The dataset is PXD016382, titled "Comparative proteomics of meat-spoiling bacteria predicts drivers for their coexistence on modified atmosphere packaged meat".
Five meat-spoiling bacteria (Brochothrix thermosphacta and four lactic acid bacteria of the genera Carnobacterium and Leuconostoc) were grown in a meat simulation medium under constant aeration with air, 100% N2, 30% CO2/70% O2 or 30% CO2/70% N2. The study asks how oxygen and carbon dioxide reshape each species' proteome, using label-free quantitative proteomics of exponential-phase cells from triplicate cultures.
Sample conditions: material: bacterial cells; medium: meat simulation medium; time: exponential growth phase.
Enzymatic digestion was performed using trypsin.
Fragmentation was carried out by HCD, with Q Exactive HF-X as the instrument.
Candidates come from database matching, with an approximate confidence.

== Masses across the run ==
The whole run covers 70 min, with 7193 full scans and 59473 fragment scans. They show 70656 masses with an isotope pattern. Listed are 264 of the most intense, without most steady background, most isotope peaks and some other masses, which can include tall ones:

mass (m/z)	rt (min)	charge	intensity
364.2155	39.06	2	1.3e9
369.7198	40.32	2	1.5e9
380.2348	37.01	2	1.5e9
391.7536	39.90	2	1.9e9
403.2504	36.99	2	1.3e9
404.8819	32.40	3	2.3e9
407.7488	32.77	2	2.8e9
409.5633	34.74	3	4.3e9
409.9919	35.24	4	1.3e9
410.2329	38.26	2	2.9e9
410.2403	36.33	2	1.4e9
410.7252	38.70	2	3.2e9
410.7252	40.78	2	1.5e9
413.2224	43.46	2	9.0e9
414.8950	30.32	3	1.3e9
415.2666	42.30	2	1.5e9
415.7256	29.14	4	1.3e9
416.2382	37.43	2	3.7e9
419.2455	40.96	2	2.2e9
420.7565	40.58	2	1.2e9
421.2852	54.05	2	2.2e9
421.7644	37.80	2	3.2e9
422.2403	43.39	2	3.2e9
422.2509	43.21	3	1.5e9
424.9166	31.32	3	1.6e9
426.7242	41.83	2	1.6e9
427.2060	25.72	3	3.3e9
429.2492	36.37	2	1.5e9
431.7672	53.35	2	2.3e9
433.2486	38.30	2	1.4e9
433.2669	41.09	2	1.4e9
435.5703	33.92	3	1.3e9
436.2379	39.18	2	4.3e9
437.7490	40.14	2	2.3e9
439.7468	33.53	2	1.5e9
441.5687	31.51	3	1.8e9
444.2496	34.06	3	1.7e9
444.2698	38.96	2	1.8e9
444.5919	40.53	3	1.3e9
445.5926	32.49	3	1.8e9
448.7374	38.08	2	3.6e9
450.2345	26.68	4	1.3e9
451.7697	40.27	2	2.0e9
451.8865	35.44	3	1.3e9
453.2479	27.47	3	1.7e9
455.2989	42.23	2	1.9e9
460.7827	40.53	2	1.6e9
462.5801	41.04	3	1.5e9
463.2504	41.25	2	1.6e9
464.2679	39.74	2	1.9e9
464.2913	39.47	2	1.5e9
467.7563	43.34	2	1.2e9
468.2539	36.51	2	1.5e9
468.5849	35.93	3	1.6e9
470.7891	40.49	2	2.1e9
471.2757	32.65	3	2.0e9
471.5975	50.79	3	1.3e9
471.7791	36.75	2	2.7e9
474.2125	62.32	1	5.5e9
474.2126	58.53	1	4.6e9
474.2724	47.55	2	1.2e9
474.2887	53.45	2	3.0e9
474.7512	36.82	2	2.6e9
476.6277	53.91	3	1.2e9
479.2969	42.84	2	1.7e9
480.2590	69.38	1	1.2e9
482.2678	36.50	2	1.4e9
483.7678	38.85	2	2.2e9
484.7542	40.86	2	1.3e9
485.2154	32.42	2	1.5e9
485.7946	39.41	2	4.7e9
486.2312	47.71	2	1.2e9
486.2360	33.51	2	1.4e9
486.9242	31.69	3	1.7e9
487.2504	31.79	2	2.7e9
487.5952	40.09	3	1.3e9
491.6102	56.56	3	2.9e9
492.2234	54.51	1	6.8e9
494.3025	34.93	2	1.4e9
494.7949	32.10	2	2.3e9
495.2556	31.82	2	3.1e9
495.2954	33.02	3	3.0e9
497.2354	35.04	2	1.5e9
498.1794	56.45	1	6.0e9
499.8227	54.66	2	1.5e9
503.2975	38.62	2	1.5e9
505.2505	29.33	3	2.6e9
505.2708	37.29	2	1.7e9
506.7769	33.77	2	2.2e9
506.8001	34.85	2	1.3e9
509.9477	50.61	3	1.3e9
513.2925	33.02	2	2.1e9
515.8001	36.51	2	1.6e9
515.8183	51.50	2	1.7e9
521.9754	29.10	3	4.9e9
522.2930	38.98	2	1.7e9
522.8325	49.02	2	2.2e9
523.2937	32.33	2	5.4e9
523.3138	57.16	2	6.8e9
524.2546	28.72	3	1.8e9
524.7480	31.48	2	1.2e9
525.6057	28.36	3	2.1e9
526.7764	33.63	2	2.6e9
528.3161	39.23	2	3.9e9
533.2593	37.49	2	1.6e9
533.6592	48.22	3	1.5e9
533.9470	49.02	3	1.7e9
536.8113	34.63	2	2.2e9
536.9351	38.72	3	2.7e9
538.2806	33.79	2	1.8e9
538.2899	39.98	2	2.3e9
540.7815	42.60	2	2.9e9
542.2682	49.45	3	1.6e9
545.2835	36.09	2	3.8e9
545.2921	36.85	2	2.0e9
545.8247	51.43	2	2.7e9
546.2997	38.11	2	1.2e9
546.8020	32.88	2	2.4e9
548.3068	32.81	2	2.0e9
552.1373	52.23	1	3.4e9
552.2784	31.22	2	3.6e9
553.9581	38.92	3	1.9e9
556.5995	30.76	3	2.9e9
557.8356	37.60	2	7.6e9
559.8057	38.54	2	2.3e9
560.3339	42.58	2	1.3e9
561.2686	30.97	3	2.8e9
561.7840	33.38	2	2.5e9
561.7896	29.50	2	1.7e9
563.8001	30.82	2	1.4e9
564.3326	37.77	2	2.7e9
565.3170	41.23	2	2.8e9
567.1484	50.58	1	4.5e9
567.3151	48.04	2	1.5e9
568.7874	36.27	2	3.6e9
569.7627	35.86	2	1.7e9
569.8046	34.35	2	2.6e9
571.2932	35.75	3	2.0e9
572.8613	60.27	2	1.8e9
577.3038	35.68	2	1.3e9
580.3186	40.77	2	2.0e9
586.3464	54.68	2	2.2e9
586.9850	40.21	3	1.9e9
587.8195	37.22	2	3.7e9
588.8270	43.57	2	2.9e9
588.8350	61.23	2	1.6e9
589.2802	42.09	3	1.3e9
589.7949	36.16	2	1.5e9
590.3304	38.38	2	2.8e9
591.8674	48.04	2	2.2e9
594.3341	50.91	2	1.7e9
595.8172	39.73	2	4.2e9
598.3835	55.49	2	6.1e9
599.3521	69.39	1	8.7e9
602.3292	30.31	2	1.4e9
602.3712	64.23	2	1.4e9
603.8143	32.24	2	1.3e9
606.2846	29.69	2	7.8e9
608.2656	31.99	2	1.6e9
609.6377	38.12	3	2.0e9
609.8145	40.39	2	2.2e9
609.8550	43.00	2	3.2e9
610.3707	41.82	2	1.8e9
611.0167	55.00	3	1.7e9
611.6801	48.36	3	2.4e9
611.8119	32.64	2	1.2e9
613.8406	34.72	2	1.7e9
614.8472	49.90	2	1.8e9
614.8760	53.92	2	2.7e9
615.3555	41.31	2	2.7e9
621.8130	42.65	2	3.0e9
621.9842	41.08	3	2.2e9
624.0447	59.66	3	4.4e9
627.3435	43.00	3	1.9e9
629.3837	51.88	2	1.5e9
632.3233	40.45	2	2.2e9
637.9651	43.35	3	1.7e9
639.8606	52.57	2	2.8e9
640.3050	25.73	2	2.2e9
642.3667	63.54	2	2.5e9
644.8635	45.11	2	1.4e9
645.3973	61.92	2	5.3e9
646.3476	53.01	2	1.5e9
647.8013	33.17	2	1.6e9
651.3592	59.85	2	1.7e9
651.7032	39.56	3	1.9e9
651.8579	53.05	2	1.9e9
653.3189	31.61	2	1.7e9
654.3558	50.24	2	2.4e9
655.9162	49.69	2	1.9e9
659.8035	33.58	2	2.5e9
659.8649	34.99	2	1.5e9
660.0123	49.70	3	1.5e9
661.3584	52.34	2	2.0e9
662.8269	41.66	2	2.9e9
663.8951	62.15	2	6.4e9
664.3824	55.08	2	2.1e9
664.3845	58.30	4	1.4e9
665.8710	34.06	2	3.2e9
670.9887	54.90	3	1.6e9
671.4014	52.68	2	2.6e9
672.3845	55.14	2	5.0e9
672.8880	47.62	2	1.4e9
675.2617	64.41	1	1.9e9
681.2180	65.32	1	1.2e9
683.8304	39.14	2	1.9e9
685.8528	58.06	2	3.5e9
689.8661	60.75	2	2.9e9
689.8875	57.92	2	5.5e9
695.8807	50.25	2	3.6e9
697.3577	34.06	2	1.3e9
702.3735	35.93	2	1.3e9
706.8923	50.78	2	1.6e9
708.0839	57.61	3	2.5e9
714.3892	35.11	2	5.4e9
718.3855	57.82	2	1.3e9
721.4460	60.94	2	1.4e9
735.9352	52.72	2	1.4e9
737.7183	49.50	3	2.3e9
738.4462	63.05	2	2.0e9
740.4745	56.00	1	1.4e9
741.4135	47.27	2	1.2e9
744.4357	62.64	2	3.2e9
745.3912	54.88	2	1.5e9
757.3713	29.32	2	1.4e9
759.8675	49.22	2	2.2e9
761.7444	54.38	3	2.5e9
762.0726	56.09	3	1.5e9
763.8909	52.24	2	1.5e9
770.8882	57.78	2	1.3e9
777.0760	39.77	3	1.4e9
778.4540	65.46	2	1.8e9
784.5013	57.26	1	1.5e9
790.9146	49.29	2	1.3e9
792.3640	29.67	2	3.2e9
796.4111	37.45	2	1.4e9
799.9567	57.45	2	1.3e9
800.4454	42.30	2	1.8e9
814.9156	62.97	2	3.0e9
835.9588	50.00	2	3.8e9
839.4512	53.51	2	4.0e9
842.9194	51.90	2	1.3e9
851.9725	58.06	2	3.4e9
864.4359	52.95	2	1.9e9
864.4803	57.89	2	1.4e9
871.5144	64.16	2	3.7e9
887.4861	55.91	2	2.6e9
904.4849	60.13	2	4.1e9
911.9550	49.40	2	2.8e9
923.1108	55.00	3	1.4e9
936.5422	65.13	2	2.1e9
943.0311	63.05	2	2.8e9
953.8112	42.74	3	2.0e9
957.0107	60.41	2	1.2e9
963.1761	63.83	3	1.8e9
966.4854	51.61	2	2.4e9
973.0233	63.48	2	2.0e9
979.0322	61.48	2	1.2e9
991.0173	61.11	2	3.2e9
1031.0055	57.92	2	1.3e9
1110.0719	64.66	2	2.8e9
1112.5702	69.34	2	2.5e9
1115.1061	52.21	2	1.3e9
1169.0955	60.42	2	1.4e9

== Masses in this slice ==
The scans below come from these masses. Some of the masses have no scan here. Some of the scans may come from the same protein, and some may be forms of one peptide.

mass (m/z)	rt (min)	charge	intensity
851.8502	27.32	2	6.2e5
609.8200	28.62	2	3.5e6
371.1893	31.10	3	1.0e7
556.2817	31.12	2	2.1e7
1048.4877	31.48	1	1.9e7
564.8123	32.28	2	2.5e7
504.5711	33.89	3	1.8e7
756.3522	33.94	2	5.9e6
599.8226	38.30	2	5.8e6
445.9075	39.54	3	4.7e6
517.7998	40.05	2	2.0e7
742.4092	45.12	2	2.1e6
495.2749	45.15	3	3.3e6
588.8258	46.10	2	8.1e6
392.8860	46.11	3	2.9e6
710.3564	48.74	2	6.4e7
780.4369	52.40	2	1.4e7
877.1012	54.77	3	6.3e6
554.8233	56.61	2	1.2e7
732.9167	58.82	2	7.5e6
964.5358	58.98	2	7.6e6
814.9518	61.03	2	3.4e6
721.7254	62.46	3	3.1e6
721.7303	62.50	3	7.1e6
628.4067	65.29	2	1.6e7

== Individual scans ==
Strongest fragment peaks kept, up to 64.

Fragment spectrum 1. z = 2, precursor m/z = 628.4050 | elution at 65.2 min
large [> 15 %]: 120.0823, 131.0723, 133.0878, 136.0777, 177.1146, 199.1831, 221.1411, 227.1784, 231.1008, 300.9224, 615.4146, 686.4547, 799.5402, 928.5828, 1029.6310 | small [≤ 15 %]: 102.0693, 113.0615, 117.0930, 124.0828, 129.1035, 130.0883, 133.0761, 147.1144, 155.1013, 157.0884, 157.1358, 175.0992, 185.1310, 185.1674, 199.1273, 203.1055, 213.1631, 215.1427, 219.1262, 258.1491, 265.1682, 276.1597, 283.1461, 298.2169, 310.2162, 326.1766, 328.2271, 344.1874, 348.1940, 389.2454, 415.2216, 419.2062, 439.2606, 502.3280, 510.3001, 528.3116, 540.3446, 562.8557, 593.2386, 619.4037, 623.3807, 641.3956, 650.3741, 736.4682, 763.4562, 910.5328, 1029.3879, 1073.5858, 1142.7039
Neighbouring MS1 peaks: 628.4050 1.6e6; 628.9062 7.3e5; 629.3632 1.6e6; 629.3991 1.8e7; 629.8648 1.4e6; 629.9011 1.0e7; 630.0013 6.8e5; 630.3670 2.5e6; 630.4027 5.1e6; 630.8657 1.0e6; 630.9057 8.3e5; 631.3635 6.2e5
Fragment annotation:
- 147.1144: y1 +K
- 276.1597: y2 +E
- 389.2454: y3 +L
- 502.3280: y4 +L
- 615.4146: y5 +L
- 686.4547: y6 +A
- 799.5402: y7 +L
- 928.5828: y8 +E
- 1029.6310: y9 +T
- 227.1784: b2 +LL
- 328.2271: b3 +T
- 641.3956: b6 +ELA
- 129.1035: y1-H2O
- 130.0883: y1-NH3
- 258.1491: y2-H2O
- 562.8557: y10-H2O(2+)
- 310.2162: b3-H2O
- 439.2606: b4-H2O
- 623.3807: b6-H2O
- 736.4682: b7-H2O
- 199.1831: a2
- 619.4037: parent-H2O(2+)
- 203.1055: int. TE-CO
- 215.1427: int. LT
- 231.1008: int. TE
- 298.2169: int. LAL
- 326.1766: int. LTE-H2O
- 344.1874: int. LTE
- 415.2216: int. TELA
Putative IDs:
#1 LLTELALLLEK - very strong
Further peaks fit a co-eluting peptide: AIYFLQIFSR, 2+, precursor 629.36. Ions: b2 185.1310, b3 348.1940, y5 650.3741, y6 763.4562, y8 1073.5858

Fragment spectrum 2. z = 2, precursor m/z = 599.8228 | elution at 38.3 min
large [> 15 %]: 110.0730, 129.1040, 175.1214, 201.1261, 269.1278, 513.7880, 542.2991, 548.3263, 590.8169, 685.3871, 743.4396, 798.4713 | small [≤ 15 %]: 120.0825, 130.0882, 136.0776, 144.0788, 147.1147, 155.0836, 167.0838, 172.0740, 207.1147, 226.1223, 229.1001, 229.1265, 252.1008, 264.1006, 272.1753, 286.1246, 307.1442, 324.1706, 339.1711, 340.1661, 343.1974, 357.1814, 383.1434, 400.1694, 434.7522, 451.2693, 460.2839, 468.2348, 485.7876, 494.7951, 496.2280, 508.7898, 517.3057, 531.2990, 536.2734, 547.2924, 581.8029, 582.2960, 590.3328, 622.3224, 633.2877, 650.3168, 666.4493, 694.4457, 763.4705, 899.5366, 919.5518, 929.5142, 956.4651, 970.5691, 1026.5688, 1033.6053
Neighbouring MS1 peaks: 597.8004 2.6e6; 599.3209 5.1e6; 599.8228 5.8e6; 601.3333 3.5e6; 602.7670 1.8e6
Fragment annotation:
- 175.1214: y1 +R
- 451.2693: y3 +YL
- 548.3263: y4 +P
- 685.3871: y5 +H
- 343.1974: y5(2+)
- 798.4713: y6 +L
- 929.5142: y7 +M
- 1026.5688: y8 +P
- 513.7880: y8(2+)
- 542.2991: y9(2+) +G
- 172.0740: b2 +NG
- 269.1278: b3 +P
- 400.1694: b4 +M
- 650.3168: b6 +LH
- 531.2990: y4-NH3
- 252.1008: b3-NH3
- 383.1434: b4-NH3
- 496.2280: b5-NH3
- 633.2877: b6-NH3
- 144.0788: a2
- 622.3224: a6
- 155.0836: int. GP
- 286.1246: int. GPM
- 110.0730: imm H
- 136.0776: imm Y
Putative IDs:
#1 NGPMLHPYLR selected as M+1 - very strong

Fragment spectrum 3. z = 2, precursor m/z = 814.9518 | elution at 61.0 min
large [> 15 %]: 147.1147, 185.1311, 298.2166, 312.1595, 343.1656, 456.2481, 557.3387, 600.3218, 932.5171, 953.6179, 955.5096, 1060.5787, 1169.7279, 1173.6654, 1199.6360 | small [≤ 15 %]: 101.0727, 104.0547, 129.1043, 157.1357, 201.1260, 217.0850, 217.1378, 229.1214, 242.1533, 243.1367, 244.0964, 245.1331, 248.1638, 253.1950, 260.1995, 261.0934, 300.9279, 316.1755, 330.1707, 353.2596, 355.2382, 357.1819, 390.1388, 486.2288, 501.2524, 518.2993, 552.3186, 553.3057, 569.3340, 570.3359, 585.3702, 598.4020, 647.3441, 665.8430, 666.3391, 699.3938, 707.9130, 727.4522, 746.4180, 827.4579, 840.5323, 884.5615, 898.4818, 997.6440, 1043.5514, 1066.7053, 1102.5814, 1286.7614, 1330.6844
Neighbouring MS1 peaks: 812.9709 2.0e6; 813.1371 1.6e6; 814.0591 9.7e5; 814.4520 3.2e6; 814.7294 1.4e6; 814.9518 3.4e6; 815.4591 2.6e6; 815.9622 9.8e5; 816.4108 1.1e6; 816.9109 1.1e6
Fragment annotation:
- 501.2524: y3 +YRY
- 600.3218: y4 +V
- 699.3938: y5 +V
- 827.4579: y6 +Q
- 898.4818: y7 +A
- 955.5096: y8 +G
- 1102.5814: y9 +F
- 1199.6360: y10 +P
- 1330.6844: y11 +M
- 665.8430: y11(2+)
- 185.1311: b2 +LA
- 298.2166: b3 +L
- 157.1357: a2
- 316.1755: int. ALM
- 101.0727: imm Q
- 104.0547: imm M
- 666.3391: y11(2+) 13C
Putative IDs:
#1 LALMPFGAQVVYRY selected as M+1 - very strong

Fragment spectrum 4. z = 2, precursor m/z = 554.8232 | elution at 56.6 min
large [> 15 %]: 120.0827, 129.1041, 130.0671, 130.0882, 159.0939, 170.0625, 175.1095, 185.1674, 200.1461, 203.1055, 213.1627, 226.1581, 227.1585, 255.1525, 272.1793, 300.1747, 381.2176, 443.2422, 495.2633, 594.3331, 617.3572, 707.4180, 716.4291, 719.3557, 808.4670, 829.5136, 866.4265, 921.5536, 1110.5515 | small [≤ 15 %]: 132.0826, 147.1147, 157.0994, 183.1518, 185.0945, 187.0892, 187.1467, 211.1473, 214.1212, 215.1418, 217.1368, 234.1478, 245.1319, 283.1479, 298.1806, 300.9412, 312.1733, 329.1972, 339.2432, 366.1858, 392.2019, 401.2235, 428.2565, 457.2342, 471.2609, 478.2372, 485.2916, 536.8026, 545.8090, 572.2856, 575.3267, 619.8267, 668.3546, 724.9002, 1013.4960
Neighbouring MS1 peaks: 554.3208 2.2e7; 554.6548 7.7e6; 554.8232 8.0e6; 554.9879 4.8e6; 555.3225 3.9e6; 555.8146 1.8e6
Fragment annotation:
- 147.1147: y1 +K
- 234.1478: y2 +S
- 381.2176: y3 +F
- 495.2633: y4 +N
- 594.3331: y5 +V
- 707.4180: y6 +I
- 808.4670: y7 +T
- 921.5536: y8 +L
- 300.1747: b2 +WL
- 401.2235: b3 +T
- 129.1041: y1-H2O
- 130.0882: y1-NH3
- 478.2372: y4-NH3
- 272.1793: a2
- 545.8090: parent-NH3(2+)
- 428.2565: int. TIVN
- 120.0827: imm F
- 159.0939: imm W
Putative IDs:
#1 WLTIVNFSK selected as M+1 - very strong

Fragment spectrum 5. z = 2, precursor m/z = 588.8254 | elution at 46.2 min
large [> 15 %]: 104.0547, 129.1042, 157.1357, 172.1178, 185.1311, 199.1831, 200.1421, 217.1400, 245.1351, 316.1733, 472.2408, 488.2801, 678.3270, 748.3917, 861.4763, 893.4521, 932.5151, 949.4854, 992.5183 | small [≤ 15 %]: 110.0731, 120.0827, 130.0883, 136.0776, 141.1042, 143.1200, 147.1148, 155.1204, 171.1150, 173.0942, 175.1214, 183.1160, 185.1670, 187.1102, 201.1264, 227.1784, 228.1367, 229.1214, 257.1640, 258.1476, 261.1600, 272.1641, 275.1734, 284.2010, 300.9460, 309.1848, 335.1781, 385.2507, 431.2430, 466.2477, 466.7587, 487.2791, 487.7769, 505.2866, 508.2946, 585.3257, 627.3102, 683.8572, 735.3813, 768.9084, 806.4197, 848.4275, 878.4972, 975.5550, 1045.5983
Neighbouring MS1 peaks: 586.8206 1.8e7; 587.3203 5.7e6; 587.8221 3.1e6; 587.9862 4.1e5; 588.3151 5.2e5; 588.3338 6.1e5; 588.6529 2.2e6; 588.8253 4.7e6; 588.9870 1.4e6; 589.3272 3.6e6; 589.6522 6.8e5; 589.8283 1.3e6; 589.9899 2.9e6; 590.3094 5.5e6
Fragment annotation:
- 147.1148: y1 +K
- 335.1781: y3 +GM
- 472.2408: y4 +H
- 585.3257: y5 +L
- 748.3917: y6 +Y
- 861.4763: y7 +I
- 431.2430: y7(2+)
- 932.5151: y8 +A
- 466.7587: y8(2+)
- 1045.5983: y9 +L
- 245.1351: b2 +ML
- 316.1733: b3 +A
- 129.1042: y1-H2O
- 130.0883: y1-NH3
- 217.1400: a2
- 104.0547: imm M
- 110.0731: imm H
- 136.0776: imm Y
Putative IDs:
#1 MLAIYLHGMK - very strong
Further peaks fit a co-eluting peptide: ALVSATEMLNK, 2+, precursor 588.83. Ions: b2 185.1311, y2 261.1600, b3 284.2010, y4 505.2866, y6 735.3813, y7 806.4197, y8 893.4521, y9 992.5183

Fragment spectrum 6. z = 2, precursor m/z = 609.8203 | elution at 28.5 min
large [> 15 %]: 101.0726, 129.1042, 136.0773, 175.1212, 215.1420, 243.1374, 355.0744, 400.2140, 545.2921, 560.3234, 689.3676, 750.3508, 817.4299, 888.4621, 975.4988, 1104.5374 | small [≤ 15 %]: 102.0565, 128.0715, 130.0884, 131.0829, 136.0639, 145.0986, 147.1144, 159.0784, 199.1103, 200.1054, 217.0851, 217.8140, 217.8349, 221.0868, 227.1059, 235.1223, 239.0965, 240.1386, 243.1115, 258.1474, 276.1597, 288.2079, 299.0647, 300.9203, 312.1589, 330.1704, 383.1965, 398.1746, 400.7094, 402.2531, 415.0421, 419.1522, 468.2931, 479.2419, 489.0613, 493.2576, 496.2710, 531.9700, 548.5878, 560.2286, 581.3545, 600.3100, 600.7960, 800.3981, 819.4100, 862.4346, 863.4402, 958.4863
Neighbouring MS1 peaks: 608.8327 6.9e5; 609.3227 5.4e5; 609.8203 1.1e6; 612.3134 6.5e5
Fragment annotation:
- 175.1212: y1 +R
- 288.2079: y2 +I
- 402.2531: y3 +N
- 560.3234: y5 +GT
- 689.3676: y6 +E
- 817.4299: y7 +Q
- 888.4621: y8 +A
- 975.4988: y9 +S
- 1104.5374: y10 +E
- 243.1374: b2 +IE
- 330.1704: b3 +S
- 800.3981: y7-NH3
- 400.2140: y7-H2O(2+)
- 312.1589: b3-H2O
- 383.1965: b4-H2O
- 215.1420: a2
- 600.3100: parent-H2O(2+)
- 131.0829: int. SA-CO
- 159.0784: int. SA
- 200.1054: int. AQ
- 217.0851: int. ES
- 101.0726: imm Q
- 102.0565: imm E
Putative IDs:
#1 IESAQEGTNIR selected as M+1 - very strong

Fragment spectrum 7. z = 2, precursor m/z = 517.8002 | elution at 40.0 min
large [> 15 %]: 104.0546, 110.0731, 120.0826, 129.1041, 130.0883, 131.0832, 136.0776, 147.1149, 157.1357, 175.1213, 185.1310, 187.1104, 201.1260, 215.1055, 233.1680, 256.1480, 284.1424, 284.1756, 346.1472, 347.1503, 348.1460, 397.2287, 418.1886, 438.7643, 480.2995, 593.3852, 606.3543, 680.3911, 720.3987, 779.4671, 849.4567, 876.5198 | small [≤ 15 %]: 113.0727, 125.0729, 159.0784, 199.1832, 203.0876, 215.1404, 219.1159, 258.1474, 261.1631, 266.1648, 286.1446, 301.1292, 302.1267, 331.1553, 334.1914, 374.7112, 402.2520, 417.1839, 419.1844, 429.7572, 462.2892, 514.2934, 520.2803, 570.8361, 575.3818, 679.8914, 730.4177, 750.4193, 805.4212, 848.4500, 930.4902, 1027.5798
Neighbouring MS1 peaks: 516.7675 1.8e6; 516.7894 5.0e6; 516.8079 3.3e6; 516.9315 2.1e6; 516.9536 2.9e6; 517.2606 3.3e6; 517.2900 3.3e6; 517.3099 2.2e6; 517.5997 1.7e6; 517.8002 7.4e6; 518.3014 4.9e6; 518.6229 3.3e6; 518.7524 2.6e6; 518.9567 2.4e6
Fragment annotation:
- 147.1149: y1 +K
- 284.1756: y2 +H
- 480.2995: y4 +PV
- 593.3852: y5 +L
- 779.4671: y6 +W
- 876.5198: y7 +P
- 438.7643: y7(2+)
- 159.0784: b2 +GT
- 129.1041: y1-H2O
- 130.0883: y1-NH3
- 266.1648: y2-H2O
- 462.2892: y4-H2O
- 131.0832: a2
- 334.1914: int. PVH
- 397.2287: int. PWL
- 730.4177: int. PWLPVH
- 110.0731: imm H
Putative IDs:
#1 GTPWLPVHK - very strong

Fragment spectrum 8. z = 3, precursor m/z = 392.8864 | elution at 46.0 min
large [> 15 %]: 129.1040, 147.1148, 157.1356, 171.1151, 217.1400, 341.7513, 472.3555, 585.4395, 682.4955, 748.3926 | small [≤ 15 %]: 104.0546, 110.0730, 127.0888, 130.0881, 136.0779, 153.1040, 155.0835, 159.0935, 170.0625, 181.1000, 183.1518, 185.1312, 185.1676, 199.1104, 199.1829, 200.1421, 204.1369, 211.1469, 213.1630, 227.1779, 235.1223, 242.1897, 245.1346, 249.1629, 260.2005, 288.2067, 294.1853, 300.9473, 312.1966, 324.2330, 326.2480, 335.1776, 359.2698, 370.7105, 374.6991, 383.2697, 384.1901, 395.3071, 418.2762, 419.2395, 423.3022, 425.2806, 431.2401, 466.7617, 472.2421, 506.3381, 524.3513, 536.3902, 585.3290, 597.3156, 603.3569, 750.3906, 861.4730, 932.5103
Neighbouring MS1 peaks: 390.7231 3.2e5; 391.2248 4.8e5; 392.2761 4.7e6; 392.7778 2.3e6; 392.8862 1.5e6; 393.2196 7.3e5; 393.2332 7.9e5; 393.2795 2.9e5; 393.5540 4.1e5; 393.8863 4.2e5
The same neutral mass as scan 5, in a different charge state and at about the same time. The peaks in common include that scan's y3, y4, y5, y6, y7, y7(2+), y8 and y8(2+).
Fragment annotation:
- 147.1148: y1 +K
- 335.1776: y3 +GM
- 472.2421: y4 +H
- 585.3290: y5 +L
- 748.3926: y6 +Y
- 374.6991: y6(2+)
- 861.4730: y7 +I
- 431.2401: y7(2+)
- 932.5103: y8 +A
- 466.7617: y8(2+)
- 245.1346: b2 +ML
- 129.1040: y1-H2O
- 130.0881: y1-NH3
- 217.1400: a2
- 104.0546: imm M
- 110.0730: imm H
- 136.0779: imm Y
Putative IDs:
#1 MLAIYLHGMK - very strong
Further peaks fit a co-eluting peptide: TPLIVLK, 2+, precursor 392.28. Ions: b2 199.1104, y2 260.2005, b3 312.1966, y3 359.2698, b4 425.2806, y4 472.3555, b5 524.3513, y5 585.4395, y6 682.4955

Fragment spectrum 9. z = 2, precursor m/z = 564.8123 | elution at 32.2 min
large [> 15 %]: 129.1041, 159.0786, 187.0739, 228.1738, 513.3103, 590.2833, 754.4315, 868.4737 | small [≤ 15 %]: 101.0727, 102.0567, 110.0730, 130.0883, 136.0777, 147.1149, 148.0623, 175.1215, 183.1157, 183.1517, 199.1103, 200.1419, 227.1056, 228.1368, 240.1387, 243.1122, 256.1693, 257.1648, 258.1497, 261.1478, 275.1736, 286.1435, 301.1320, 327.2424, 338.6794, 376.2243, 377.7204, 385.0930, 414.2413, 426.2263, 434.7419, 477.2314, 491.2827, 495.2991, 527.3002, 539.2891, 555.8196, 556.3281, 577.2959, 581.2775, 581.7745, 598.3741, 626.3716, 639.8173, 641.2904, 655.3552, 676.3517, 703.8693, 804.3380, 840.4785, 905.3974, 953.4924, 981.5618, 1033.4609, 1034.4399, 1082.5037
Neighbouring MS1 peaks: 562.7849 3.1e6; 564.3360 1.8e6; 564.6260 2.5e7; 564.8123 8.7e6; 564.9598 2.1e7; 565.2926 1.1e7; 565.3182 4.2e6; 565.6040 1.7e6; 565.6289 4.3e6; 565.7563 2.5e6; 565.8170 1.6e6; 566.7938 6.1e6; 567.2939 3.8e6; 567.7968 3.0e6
Fragment annotation:
- 148.0623: y1 +E
- 261.1478: y2 +I
- 527.3002: b4
- 626.3716: b5 +V
- 754.4315: b6 +Q
- 377.7204: b6(2+)
- 868.4737: b7 +N
- 434.7419: b7(2+)
- 981.5618: b8 +I
- 491.2827: b8(2+)
- 426.2263: b7-NH3(2+)
- 598.3741: a5
- 840.4785: a7
- 101.0727: imm Q
- 102.0567: imm E
Putative IDs:
#1 IREQVQNIE - very strong

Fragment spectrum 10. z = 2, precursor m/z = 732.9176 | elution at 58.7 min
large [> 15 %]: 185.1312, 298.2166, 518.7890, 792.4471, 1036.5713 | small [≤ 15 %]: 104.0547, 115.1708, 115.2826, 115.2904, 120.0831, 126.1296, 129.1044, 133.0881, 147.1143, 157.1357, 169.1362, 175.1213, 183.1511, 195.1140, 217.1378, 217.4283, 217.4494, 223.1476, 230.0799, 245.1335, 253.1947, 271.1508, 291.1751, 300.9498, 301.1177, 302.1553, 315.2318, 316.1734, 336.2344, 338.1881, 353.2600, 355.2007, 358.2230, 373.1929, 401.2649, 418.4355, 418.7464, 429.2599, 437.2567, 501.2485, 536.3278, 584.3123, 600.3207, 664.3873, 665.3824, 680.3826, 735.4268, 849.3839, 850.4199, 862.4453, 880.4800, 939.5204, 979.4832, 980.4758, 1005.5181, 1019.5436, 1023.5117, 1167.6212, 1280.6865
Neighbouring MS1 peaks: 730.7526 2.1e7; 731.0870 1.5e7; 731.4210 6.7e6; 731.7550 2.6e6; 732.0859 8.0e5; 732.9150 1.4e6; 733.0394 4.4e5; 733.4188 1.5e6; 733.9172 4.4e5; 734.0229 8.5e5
Fragment annotation:
- 175.1213: y1 +R
- 338.1881: y2 +Y
- 437.2567: y3 +V
- 536.3278: y4 +V
- 664.3873: y5 +Q
- 735.4268: y6 +A
- 792.4471: y7 +G
- 939.5204: y8 +F
- 1036.5713: y9 +P
- 518.7890: y9(2+)
- 1167.6212: y10 +M
- 584.3123: y10(2+)
- 185.1312: b2 +LA
- 298.2166: b3 +L
- 429.2599: b4 +M
- 1019.5436: y9-NH3
- 157.1357: a2
- 401.2649: a4
- 217.1378: int. LM-CO
- 245.1335: int. LM
- 302.1553: int. PFG
- 316.1734: int. ALM
- 373.1929: int. PFGA
- 600.3207: int. PFGAQV
- 104.0547: imm M
- 120.0831: imm F
Putative IDs:
#1 LALMPFGAQVVYR - very strong

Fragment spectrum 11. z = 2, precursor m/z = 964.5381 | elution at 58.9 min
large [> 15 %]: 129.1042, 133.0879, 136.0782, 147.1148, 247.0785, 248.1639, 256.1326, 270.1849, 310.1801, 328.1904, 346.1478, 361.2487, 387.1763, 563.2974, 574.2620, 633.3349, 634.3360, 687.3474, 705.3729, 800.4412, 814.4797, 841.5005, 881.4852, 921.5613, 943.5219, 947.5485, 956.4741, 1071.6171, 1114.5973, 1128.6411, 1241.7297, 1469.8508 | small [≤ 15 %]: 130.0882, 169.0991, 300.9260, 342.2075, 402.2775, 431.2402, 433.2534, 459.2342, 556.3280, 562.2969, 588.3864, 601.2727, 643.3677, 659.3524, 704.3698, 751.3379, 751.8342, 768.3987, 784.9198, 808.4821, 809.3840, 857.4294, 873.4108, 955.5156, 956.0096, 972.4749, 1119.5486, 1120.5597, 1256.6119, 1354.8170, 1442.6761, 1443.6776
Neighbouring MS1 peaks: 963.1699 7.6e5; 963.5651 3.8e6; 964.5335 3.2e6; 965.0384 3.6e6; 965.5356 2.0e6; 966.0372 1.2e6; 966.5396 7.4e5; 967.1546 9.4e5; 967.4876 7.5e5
Fragment annotation:
- 147.1148: y1 +K
- 248.1639: y2 +T
- 361.2487: y3 +I
- 588.3864: y5 +NL
- 814.4797: y7 +PE
- 943.5219: y8 +E
- 1071.6171: y9 +K
- 1128.6411: y10 +G
- 1241.7297: y11 +I
- 1354.8170: y12 +L
- 1469.8508: y13 +D
- 841.5005: y15(2+) +VI
- 247.0785: b2 +MD
- 346.1478: b3 +V
- 459.2342: b4 +I
- 574.2620: b5 +D
- 687.3474: b6 +L
- 800.4412: b7 +I
- 1114.5973: b10 +GKE
- 129.1042: y1-H2O
- 130.0882: y1-NH3
- 431.2402: a4
- 659.3524: a6
- 328.1904: int. DVI
- 342.2075: int. IDL
Putative IDs:
#1 MDVIDLIGKEPENLITK - very strong

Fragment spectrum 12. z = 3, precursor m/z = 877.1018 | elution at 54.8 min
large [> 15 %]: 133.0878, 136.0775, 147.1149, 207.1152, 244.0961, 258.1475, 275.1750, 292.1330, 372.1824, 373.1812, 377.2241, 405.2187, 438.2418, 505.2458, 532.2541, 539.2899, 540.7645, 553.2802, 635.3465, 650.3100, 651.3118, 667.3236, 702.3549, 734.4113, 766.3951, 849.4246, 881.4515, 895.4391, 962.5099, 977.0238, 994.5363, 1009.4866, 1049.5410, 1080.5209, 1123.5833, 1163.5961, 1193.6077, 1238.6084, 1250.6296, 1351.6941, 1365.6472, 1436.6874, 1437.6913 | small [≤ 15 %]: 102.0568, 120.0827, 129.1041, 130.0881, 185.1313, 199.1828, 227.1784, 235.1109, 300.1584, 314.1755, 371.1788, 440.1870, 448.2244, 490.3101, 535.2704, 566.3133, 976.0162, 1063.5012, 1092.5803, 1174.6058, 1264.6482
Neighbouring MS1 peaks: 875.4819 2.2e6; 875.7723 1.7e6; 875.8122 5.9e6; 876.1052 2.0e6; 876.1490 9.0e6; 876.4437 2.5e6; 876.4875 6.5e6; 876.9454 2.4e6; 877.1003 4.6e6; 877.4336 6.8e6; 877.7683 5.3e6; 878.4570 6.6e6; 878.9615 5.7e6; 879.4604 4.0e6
Fragment annotation:
- 147.1149: y1 +K
- 275.1750: y2 +Q
- 438.2418: y3 +Y
- 539.2899: y4 +T
- 702.3549: y5 +Y
- 849.4246: y6 +F
- 962.5099: y7 +I
- 1049.5410: y8 +S
- 1163.5961: y9 +N
- 1250.6296: y10 +S
- 1365.6472: y11 +D
- 1436.6874: y12 +A
- 553.2802: b5
- 667.3236: b6 +N
- 766.3951: b7 +V
- 895.4391: b8 +E
- 448.2244: b8(2+)
- 1009.4866: b9 +N
- 505.2458: b9(2+)
- 1080.5209: b10 +A
- 540.7645: b10(2+)
- 1193.6077: b11 +L
- 1264.6482: b12 +A
- 129.1041: y1-H2O
- 130.0881: y1-NH3
- 258.1475: y2-NH3
- 535.2704: b5-H2O
- 1063.5012: b10-NH3
- 532.2541: b10-NH3(2+)
- 185.1313: int. AL
- 244.0961: int. EN
- 292.1330: int. YQ
- 300.1584: int. LAD
- 102.0568: imm E
- 120.0827: imm F
- 136.0775: imm Y
- 1437.6913: y12 13C
Putative IDs:
#1 NSHTINVENALADSNSIFYTYQK - very strong

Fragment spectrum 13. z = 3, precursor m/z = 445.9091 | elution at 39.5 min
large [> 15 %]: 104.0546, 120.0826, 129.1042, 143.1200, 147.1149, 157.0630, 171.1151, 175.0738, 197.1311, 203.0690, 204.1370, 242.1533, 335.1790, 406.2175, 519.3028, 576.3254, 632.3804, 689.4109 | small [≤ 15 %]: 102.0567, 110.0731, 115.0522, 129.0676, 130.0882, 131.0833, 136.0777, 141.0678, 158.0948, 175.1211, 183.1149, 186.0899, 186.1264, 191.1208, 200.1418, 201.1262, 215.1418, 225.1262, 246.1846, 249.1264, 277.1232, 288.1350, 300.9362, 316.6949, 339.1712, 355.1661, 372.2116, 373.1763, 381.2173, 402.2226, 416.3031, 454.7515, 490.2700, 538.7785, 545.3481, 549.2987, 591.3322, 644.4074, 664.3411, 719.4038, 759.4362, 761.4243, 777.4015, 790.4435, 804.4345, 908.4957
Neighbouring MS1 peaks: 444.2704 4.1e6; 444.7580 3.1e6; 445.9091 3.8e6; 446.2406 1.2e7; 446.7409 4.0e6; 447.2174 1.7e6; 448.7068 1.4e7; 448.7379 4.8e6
Fragment annotation:
- 147.1149: y1 +K
- 416.3031: y3 +IR
- 545.3481: y4 +E
- 632.3804: y5 +S
- 316.6949: y5(2+)
- 761.4243: y6 +E
- 381.2173: y6(2+)
- 908.4957: y7 +F
- 454.7515: y7(2+)
- 490.2700: y8(2+) +A
- 129.1042: y1-H2O
- 130.0882: y1-NH3
- 200.1418: y3-NH3(2+)
- 372.2116: y6-H2O(2+)
- 538.7785: y9-NH3(2+)
- 225.1262: b2-H2O
- 339.1712: b3-H2O
- 102.0567: a1
- 215.1418: a2
- 120.0826: imm F
Putative IDs:
#1 ELNAFESEIRK - very strong

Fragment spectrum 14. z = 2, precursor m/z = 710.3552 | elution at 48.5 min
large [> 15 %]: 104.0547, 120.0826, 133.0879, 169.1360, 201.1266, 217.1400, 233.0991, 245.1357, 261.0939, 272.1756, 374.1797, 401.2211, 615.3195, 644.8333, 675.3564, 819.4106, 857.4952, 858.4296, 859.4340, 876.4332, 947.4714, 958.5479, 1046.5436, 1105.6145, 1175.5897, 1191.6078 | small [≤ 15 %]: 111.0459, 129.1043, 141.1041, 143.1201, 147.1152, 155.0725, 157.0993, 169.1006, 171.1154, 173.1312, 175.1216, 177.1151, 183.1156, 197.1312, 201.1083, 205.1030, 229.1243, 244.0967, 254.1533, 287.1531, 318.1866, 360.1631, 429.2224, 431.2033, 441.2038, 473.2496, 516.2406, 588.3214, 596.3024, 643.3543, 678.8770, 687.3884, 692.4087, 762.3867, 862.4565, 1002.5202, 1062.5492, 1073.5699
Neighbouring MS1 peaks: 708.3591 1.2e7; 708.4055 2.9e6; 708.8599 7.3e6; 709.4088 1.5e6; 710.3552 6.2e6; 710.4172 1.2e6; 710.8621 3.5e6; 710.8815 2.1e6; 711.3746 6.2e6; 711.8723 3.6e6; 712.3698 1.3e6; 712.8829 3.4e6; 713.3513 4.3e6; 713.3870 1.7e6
Fragment annotation:
- 175.1216: y1 +R
- 272.1756: y2 +P
- 401.2211: y3 +E
- 615.3195: y5 +VD
- 762.3867: y6 +F
- 819.4106: y7 +G
- 876.4332: y8 +G
- 947.4714: y9 +A
- 1046.5436: y10 +V
- 1175.5897: y11 +E
- 245.1357: b2 +LM
- 374.1797: b3 +E
- 473.2496: b4 +V
- 858.4296: y8-H2O
- 217.1400: a2
- 143.1201: int. VA-CO
- 171.1154: int. VA
- 233.0991: int. ME-CO
- 261.0939: int. ME
- 360.1631: int. MEV
- 431.2033: int. MEVA
- 441.2038: int. VDEP
- 104.0547: imm M
- 120.0826: imm F
Putative IDs:
#1 LMEVAGGFVDEPR - strong
Further peaks fit a co-eluting peptide: APM[+15.9949]FTGIVEGVGAR, 2+, precursor 710.88. Ions: b2 169.1006, y6 588.3214, y7 687.3884, y9 857.4952, y10 958.5479, y11 1105.6145

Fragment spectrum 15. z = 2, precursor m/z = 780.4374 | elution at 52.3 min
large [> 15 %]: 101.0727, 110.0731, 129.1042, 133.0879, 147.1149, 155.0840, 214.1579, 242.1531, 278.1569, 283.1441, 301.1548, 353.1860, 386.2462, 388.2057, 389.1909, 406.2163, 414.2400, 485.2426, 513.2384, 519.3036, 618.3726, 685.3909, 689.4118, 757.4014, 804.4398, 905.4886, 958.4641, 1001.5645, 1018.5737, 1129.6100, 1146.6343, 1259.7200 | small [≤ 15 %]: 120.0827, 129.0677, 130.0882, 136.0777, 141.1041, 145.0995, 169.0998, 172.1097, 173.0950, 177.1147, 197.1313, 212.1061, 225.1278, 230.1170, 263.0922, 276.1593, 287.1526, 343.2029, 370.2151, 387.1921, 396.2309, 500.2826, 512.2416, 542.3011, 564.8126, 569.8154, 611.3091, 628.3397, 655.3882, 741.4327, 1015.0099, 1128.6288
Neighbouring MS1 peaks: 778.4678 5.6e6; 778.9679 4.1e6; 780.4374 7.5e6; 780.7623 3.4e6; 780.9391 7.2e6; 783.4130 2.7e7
Fragment annotation:
- 147.1149: y1 +K
- 278.1569: y2 +M
- 406.2163: y3 +Q
- 519.3036: y4 +I
- 618.3726: y5 +V
- 689.4118: y6 +A
- 804.4398: y7 +D
- 905.4886: y8 +T
- 1018.5737: y9 +L
- 1146.6343: y10 +Q
- 1259.7200: y11 +I
- 173.0950: b2 +AT
- 301.1548: b3 +Q
- 414.2400: b4 +I
- 542.3011: b5 +Q
- 655.3882: b6 +L
- 129.1042: y1-H2O
- 130.0882: y1-NH3
- 388.2057: y3-H2O
- 389.1909: y3-NH3
- 1128.6288: y10-H2O
- 1129.6100: y10-NH3
- 564.8126: y10-H2O(2+)
- 685.3909: y12-H2O(2+)
- 155.0840: b2-H2O
- 283.1441: b3-H2O
- 396.2309: b4-H2O
- 145.0995: a2
- 386.2462: a4
- 212.1061: int. TQ-H2O
- 214.1579: int. QI-CO
- 230.1170: int. TQ
- 242.1531: int. QI
- 343.2029: int. TQI
- 370.2151: int. QIQ
- 387.1921: int. TDAV
- 101.0727: imm Q
Putative IDs:
#1 ATQIQLTDAVIQMK - very strong

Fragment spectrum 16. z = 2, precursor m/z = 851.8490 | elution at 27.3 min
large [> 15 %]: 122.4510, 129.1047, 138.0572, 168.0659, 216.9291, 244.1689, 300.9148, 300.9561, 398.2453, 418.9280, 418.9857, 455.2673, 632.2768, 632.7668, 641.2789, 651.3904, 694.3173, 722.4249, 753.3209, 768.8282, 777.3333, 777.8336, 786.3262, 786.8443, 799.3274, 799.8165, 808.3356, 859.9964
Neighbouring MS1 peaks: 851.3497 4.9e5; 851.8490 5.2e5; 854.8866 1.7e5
Fragment annotation: -
Putative IDs: unidentified

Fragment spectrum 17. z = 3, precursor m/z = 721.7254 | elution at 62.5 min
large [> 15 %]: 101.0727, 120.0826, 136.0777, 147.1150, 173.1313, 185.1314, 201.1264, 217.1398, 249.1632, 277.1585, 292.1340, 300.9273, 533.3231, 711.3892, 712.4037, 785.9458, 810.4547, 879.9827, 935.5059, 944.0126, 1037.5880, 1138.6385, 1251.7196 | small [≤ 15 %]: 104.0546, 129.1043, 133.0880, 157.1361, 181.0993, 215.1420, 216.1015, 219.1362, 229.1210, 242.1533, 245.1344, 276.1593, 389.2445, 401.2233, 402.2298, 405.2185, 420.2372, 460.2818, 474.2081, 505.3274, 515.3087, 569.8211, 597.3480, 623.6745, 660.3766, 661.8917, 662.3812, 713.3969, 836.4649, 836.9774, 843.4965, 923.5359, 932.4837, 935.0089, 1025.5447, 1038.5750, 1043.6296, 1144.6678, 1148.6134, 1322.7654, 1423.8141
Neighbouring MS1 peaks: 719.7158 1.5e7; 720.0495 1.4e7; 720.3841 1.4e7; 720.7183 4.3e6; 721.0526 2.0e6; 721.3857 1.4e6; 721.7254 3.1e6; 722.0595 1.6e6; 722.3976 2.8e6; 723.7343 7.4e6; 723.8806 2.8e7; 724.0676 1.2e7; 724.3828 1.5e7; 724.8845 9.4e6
Fragment annotation:
- 147.1150: y1 +K
- 276.1593: y2 +E
- 389.2445: y3 +I
- 460.2818: y4 +A
- 597.3480: y5 +H
- 711.3892: y6 +N
- 810.4547: y7 +V
- 923.5359: y8 +L
- 1037.5880: y9 +N
- 1138.6385: y10 +T
- 569.8211: y10(2+)
- 1251.7196: y11 +L
- 1322.7654: y12 +A
- 661.8917: y12(2+)
- 1423.8141: y13 +T
- 712.4037: y13(2+)
- 785.9458: y14(2+) +F
- 836.4649: y15(2+) +T
- 879.9827: y16(2+) +S
- 944.0126: y17(2+) +Q
- 277.1585: b2 +IY
- 405.2185: b3 +Q
- 1025.5447: b9
- 129.1043: y1-H2O
- 935.0089: y17-H2O(2+)
- 935.5059: b17-H2O(2+)
- 249.1632: a2
- 157.1361: int. AL-CO
- 185.1314: int. AL
- 215.1420: int. LT
- 216.1015: int. QS
- 292.1340: int. YQ
- 101.0727: imm Q
- 120.0826: imm F
- 136.0777: imm Y
Putative IDs:
#1 IYQSTFTALTNLVNHAIEK - strong

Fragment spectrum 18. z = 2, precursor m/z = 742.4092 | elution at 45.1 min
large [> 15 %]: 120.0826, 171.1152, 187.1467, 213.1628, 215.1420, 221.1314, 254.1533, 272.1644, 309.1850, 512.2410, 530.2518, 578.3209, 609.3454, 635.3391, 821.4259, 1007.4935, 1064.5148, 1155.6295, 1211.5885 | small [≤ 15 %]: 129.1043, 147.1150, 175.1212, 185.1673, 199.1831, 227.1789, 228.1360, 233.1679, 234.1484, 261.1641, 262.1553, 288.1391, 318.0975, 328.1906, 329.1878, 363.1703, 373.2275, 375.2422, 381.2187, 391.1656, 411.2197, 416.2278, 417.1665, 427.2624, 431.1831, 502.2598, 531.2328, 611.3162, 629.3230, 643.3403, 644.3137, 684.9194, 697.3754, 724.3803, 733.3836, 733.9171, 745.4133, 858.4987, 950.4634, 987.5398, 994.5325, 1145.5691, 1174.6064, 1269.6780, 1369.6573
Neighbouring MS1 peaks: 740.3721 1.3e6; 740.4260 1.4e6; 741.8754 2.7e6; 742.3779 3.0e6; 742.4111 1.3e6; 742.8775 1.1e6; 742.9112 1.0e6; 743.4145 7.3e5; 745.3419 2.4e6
Fragment annotation:
- 147.1150: y1 +K
- 234.1484: y2 +S
- 381.2187: y3 +F
- 745.4133: y6 +HQV
- 858.4987: y7 +L
- 987.5398: y8 +E
- 1155.6295: y10 +PA
- 578.3209: y10(2+)
- 1269.6780: y11 +N
- 635.3391: y11(2+)
- 215.1420: b2 +TL
- 329.1878: b3 +N
- 129.1043: y1-H2O
- 187.1467: a2
- 120.0826: imm F
Putative IDs:
#1 TLNPAELHQVFSK - very strong

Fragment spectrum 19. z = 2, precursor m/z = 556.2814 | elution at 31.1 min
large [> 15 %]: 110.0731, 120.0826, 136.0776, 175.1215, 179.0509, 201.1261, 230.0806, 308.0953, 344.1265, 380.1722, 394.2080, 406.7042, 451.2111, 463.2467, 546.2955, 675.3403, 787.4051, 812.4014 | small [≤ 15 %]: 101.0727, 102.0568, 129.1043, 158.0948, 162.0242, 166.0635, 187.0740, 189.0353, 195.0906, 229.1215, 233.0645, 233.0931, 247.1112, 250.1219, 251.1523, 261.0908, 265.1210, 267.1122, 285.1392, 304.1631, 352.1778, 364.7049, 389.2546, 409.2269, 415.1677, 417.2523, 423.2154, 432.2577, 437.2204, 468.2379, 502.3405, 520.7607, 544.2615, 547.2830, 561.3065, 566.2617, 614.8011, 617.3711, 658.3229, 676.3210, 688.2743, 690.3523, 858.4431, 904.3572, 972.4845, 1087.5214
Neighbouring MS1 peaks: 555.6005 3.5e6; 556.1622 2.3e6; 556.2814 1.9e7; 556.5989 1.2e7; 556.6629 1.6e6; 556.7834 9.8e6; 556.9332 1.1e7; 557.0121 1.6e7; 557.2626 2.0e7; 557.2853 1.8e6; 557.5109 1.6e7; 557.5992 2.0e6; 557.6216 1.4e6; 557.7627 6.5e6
Fragment annotation:
- 175.1215: y1 +R
- 304.1631: y2 +E
- 417.2523: y3 +L
- 546.2955: y4 +E
- 675.3403: y5 +E
- 812.4014: y6 +H
- 406.7042: y6(2+)
- 463.2467: y7(2+) +I
- 520.7607: y8(2+) +D
- 187.0740: b2 +AD
- 437.2204: b4 +IH
- 566.2617: b5 +E
- 158.0948: y1-NH3
- 409.2269: a4
- 102.0568: imm E
- 110.0731: imm H
Putative IDs:
#1 ADIHEELER - very strong

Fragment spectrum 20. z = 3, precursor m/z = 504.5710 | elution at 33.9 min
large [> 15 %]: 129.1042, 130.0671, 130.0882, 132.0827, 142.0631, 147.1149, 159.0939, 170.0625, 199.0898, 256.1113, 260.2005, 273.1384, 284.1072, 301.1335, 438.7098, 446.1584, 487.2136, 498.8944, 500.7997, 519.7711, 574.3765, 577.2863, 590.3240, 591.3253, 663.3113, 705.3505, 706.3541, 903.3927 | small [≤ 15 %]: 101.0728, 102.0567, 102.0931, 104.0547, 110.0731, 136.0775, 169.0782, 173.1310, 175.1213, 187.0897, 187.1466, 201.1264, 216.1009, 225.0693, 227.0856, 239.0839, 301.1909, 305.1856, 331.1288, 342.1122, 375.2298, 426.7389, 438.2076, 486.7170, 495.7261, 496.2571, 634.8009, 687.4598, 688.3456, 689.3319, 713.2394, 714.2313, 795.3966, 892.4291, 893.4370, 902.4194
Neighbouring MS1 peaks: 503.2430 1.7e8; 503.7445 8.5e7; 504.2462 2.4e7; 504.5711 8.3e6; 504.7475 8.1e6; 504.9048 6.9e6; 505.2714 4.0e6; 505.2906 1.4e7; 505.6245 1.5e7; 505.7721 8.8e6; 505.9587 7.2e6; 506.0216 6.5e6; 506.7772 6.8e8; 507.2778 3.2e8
Fragment annotation:
- 147.1149: y1 +K
- 305.1856: y3 +SA
- 426.7389: y7(2+)
- 519.7711: y9(2+) +GE
- 577.2863: y10(2+) +D
- 634.8009: y11(2+) +D
- 663.3113: y12(2+) +G
- 129.1042: y1-H2O
- 130.0882: y1-NH3
- 201.1264: y2-NH3
- 498.8944: parent-NH3(3+)
- 102.0567: imm E
- 136.0775: imm Y
- 159.0939: imm W
Putative IDs:
#1 WGDDGEYRVESAK - very strong

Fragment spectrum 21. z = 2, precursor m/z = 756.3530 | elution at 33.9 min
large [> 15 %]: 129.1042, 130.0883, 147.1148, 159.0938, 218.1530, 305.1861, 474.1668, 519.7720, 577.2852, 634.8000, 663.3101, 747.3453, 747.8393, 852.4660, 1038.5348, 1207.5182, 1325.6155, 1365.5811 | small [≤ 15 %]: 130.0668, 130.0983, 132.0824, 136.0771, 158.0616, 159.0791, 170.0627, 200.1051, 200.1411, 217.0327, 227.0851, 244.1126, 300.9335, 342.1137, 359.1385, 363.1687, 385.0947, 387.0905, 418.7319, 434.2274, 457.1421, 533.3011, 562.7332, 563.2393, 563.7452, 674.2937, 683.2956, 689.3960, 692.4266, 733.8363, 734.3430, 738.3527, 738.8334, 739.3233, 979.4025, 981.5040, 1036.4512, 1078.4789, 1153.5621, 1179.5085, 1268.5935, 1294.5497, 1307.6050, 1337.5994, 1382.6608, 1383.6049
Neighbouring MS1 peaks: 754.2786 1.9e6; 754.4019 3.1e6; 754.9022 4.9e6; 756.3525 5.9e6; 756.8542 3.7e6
Same neutral mass as scan 20, in a different charge state and at about the same time. The peaks in common include that scan's y1, y3, y9(2+), y10(2+), y11(2+) and y12(2+).
Fragment annotation:
- 147.1148: y1 +K
- 218.1530: y2 +A
- 305.1861: y3 +S
- 434.2274: y4 +E
- 533.3011: y5 +V
- 689.3960: y6 +R
- 852.4660: y7 +Y
- 981.5040: y8 +E
- 1038.5348: y9 +G
- 519.7720: y9(2+)
- 1153.5621: y10 +D
- 577.2852: y10(2+)
- 1268.5935: y11 +D
- 634.8000: y11(2+)
- 1325.6155: y12 +G
- 663.3101: y12(2+)
- 244.1126: b2 +WG
- 359.1385: b3 +D
- 474.1668: b4 +D
- 979.4025: b8
- 1078.4789: b9 +V
- 1207.5182: b10 +E
- 1294.5497: b11 +S
- 1365.5811: b12 +A
- 683.2956: b12(2+)
- 129.1042: y1-H2O
- 130.0883: y1-NH3
- 200.1411: y2-H2O
- 1307.6050: y12-H2O
- 674.2937: b12-H2O(2+)
- 1337.5994: a12
- 747.3453: parent-H2O(2+)
- 747.8393: parent-NH3(2+)
- 159.0791: int. SA
- 136.0771: imm Y
- 159.0938: imm W
Putative IDs:
#1 WGDDGEYRVESAK - very strong

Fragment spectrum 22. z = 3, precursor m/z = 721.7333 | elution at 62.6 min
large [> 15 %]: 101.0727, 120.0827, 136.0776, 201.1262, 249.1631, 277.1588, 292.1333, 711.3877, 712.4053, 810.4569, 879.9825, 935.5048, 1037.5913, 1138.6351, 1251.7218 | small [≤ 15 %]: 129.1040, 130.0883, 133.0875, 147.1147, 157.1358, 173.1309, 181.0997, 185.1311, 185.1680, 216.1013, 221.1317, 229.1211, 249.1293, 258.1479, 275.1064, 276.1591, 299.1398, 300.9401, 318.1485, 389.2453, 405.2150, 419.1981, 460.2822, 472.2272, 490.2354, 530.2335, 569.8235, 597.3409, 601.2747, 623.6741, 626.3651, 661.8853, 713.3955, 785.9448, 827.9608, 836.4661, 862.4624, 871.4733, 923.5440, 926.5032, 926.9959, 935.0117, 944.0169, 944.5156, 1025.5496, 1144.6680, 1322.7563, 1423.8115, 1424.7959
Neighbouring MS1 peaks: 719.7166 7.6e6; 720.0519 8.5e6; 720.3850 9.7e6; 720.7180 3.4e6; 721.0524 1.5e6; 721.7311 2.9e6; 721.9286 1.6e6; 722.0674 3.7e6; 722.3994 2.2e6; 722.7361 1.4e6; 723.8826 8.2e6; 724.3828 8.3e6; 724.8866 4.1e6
The same precursor as scan 17 and at about the same time. Recurring here: scan 17's y12, y12(2+), y13, y13(2+), y14(2+), y15(2+), y16(2+) and y17(2+).
Fragment annotation:
- 147.1147: y1 +K
- 276.1591: y2 +E
- 389.2453: y3 +I
- 460.2822: y4 +A
- 597.3409: y5 +H
- 711.3877: y6 +N
- 810.4569: y7 +V
- 923.5440: y8 +L
- 1037.5913: y9 +N
- 1138.6351: y10 +T
- 569.8235: y10(2+)
- 1251.7218: y11 +L
- 626.3651: y11(2+)
- 1322.7563: y12 +A
- 661.8853: y12(2+)
- 1423.8115: y13 +T
- 712.4053: y13(2+)
- 785.9448: y14(2+) +F
- 836.4661: y15(2+) +T
- 879.9825: y16(2+) +S
- 944.0169: y17(2+) +Q
- 277.1588: b2 +IY
- 405.2150: b3 +Q
- 1025.5496: b9
- 944.5156: b17(2+)
- 129.1040: y1-H2O
- 130.0883: y1-NH3
- 258.1479: y2-H2O
- 827.9608: y15-NH3(2+)
- 871.4733: y16-NH3(2+)
- 935.0117: y17-H2O(2+)
- 935.5048: b17-H2O(2+)
- 249.1631: a2
- 157.1358: int. AL-CO
- 185.1311: int. AL
- 216.1013: int. QS
- 292.1333: int. YQ
- 101.0727: imm Q
- 120.0827: imm F
- 136.0776: imm Y
Putative IDs:
#1 IYQSTFTALTNLVNHAIEK - very strong

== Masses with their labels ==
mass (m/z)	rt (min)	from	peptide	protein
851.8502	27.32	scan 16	unlabelled	-
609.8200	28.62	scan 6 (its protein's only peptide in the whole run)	IESAQEGTNIR selected as M+1	SDR family oxidoreductase (A0AAW8RBB9) (rests on one peptide)
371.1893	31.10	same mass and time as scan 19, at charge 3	ADIHEELER	YicC family protein (A0AAW8R752)
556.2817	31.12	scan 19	ADIHEELER	YicC family protein (A0AAW8R752)
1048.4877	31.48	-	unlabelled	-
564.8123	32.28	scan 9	IREQVQNIE	YicC family protein (A0AAW8R752)
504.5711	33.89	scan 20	WGDDGEYRVESAK	Glucohydrolase (A0A7Z8D096)
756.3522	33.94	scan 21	WGDDGEYRVESAK	Glucohydrolase (A0A7Z8D096)
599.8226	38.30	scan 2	NGPMLHPYLR selected as M+1	Glucohydrolase (A0A7Z8D096)
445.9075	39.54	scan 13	ELNAFESEIRK	YicC family protein (A0AAW8R752)
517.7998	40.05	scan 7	GTPWLPVHK	Glucohydrolase (A0A7Z8D096)
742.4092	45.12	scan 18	TLNPAELHQVFSK	Glucohydrolase (A0A7Z8D096)
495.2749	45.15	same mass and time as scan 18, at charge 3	TLNPAELHQVFSK	Glucohydrolase (A0A7Z8D096)
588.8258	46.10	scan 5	MLAIYLHGMK	Glucohydrolase (A0A7Z8D096)
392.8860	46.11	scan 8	MLAIYLHGMK	Glucohydrolase (A0A7Z8D096)
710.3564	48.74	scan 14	LMEVAGGFVDEPR	a variant or close relative of YicC family protein (A0AAW8R752)
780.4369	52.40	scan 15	ATQIQLTDAVIQMK	YicC family protein (A0AAW8R752)
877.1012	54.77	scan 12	NSHTINVENALADSNSIFYTYQK	Glucohydrolase (A0A7Z8D096)
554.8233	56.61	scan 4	WLTIVNFSK selected as M+1	Glucohydrolase (A0A7Z8D096)
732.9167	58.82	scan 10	LALMPFGAQVVYR	YccF family protein (A0A2R7ZUI3)
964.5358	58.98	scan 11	MDVIDLIGKEPENLITK	Glucohydrolase (A0A7Z8D096)
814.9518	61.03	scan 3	LALMPFGAQVVYRY selected as M+1	YccF family protein (A0A2R7ZUI3)
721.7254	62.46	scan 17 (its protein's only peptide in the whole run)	IYQSTFTALTNLVNHAIEK	Exonuclease (A0A7Z8CY13) (rests on one peptide)
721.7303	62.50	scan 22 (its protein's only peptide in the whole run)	IYQSTFTALTNLVNHAIEK	Exonuclease (A0A7Z8CY13) (rests on one peptide)
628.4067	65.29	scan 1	LLTELALLLEK	YicC family protein (A0AAW8R752)

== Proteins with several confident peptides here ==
- Scans 1, 9, 13, 14, 15 and 19: 6 peptides of YicC family protein (MX635_04435, A0AAW8R752) or of its close relatives.
- Scans 2, 4, 5, 7, 8, 11, 12, 18, 20 and 21: 8 peptides of Glucohydrolase (CKN69_04520, A0A7Z8D096). These scans cover residues 193-219, 280-292, 319-341, 416-447 and 485-493 of its 536 residues.
- Scans 3 and 10: 2 peptides of YccF family protein (CKN69_04465, A0A2R7ZUI3). These scans cover residues 109-122 of its 122 residues.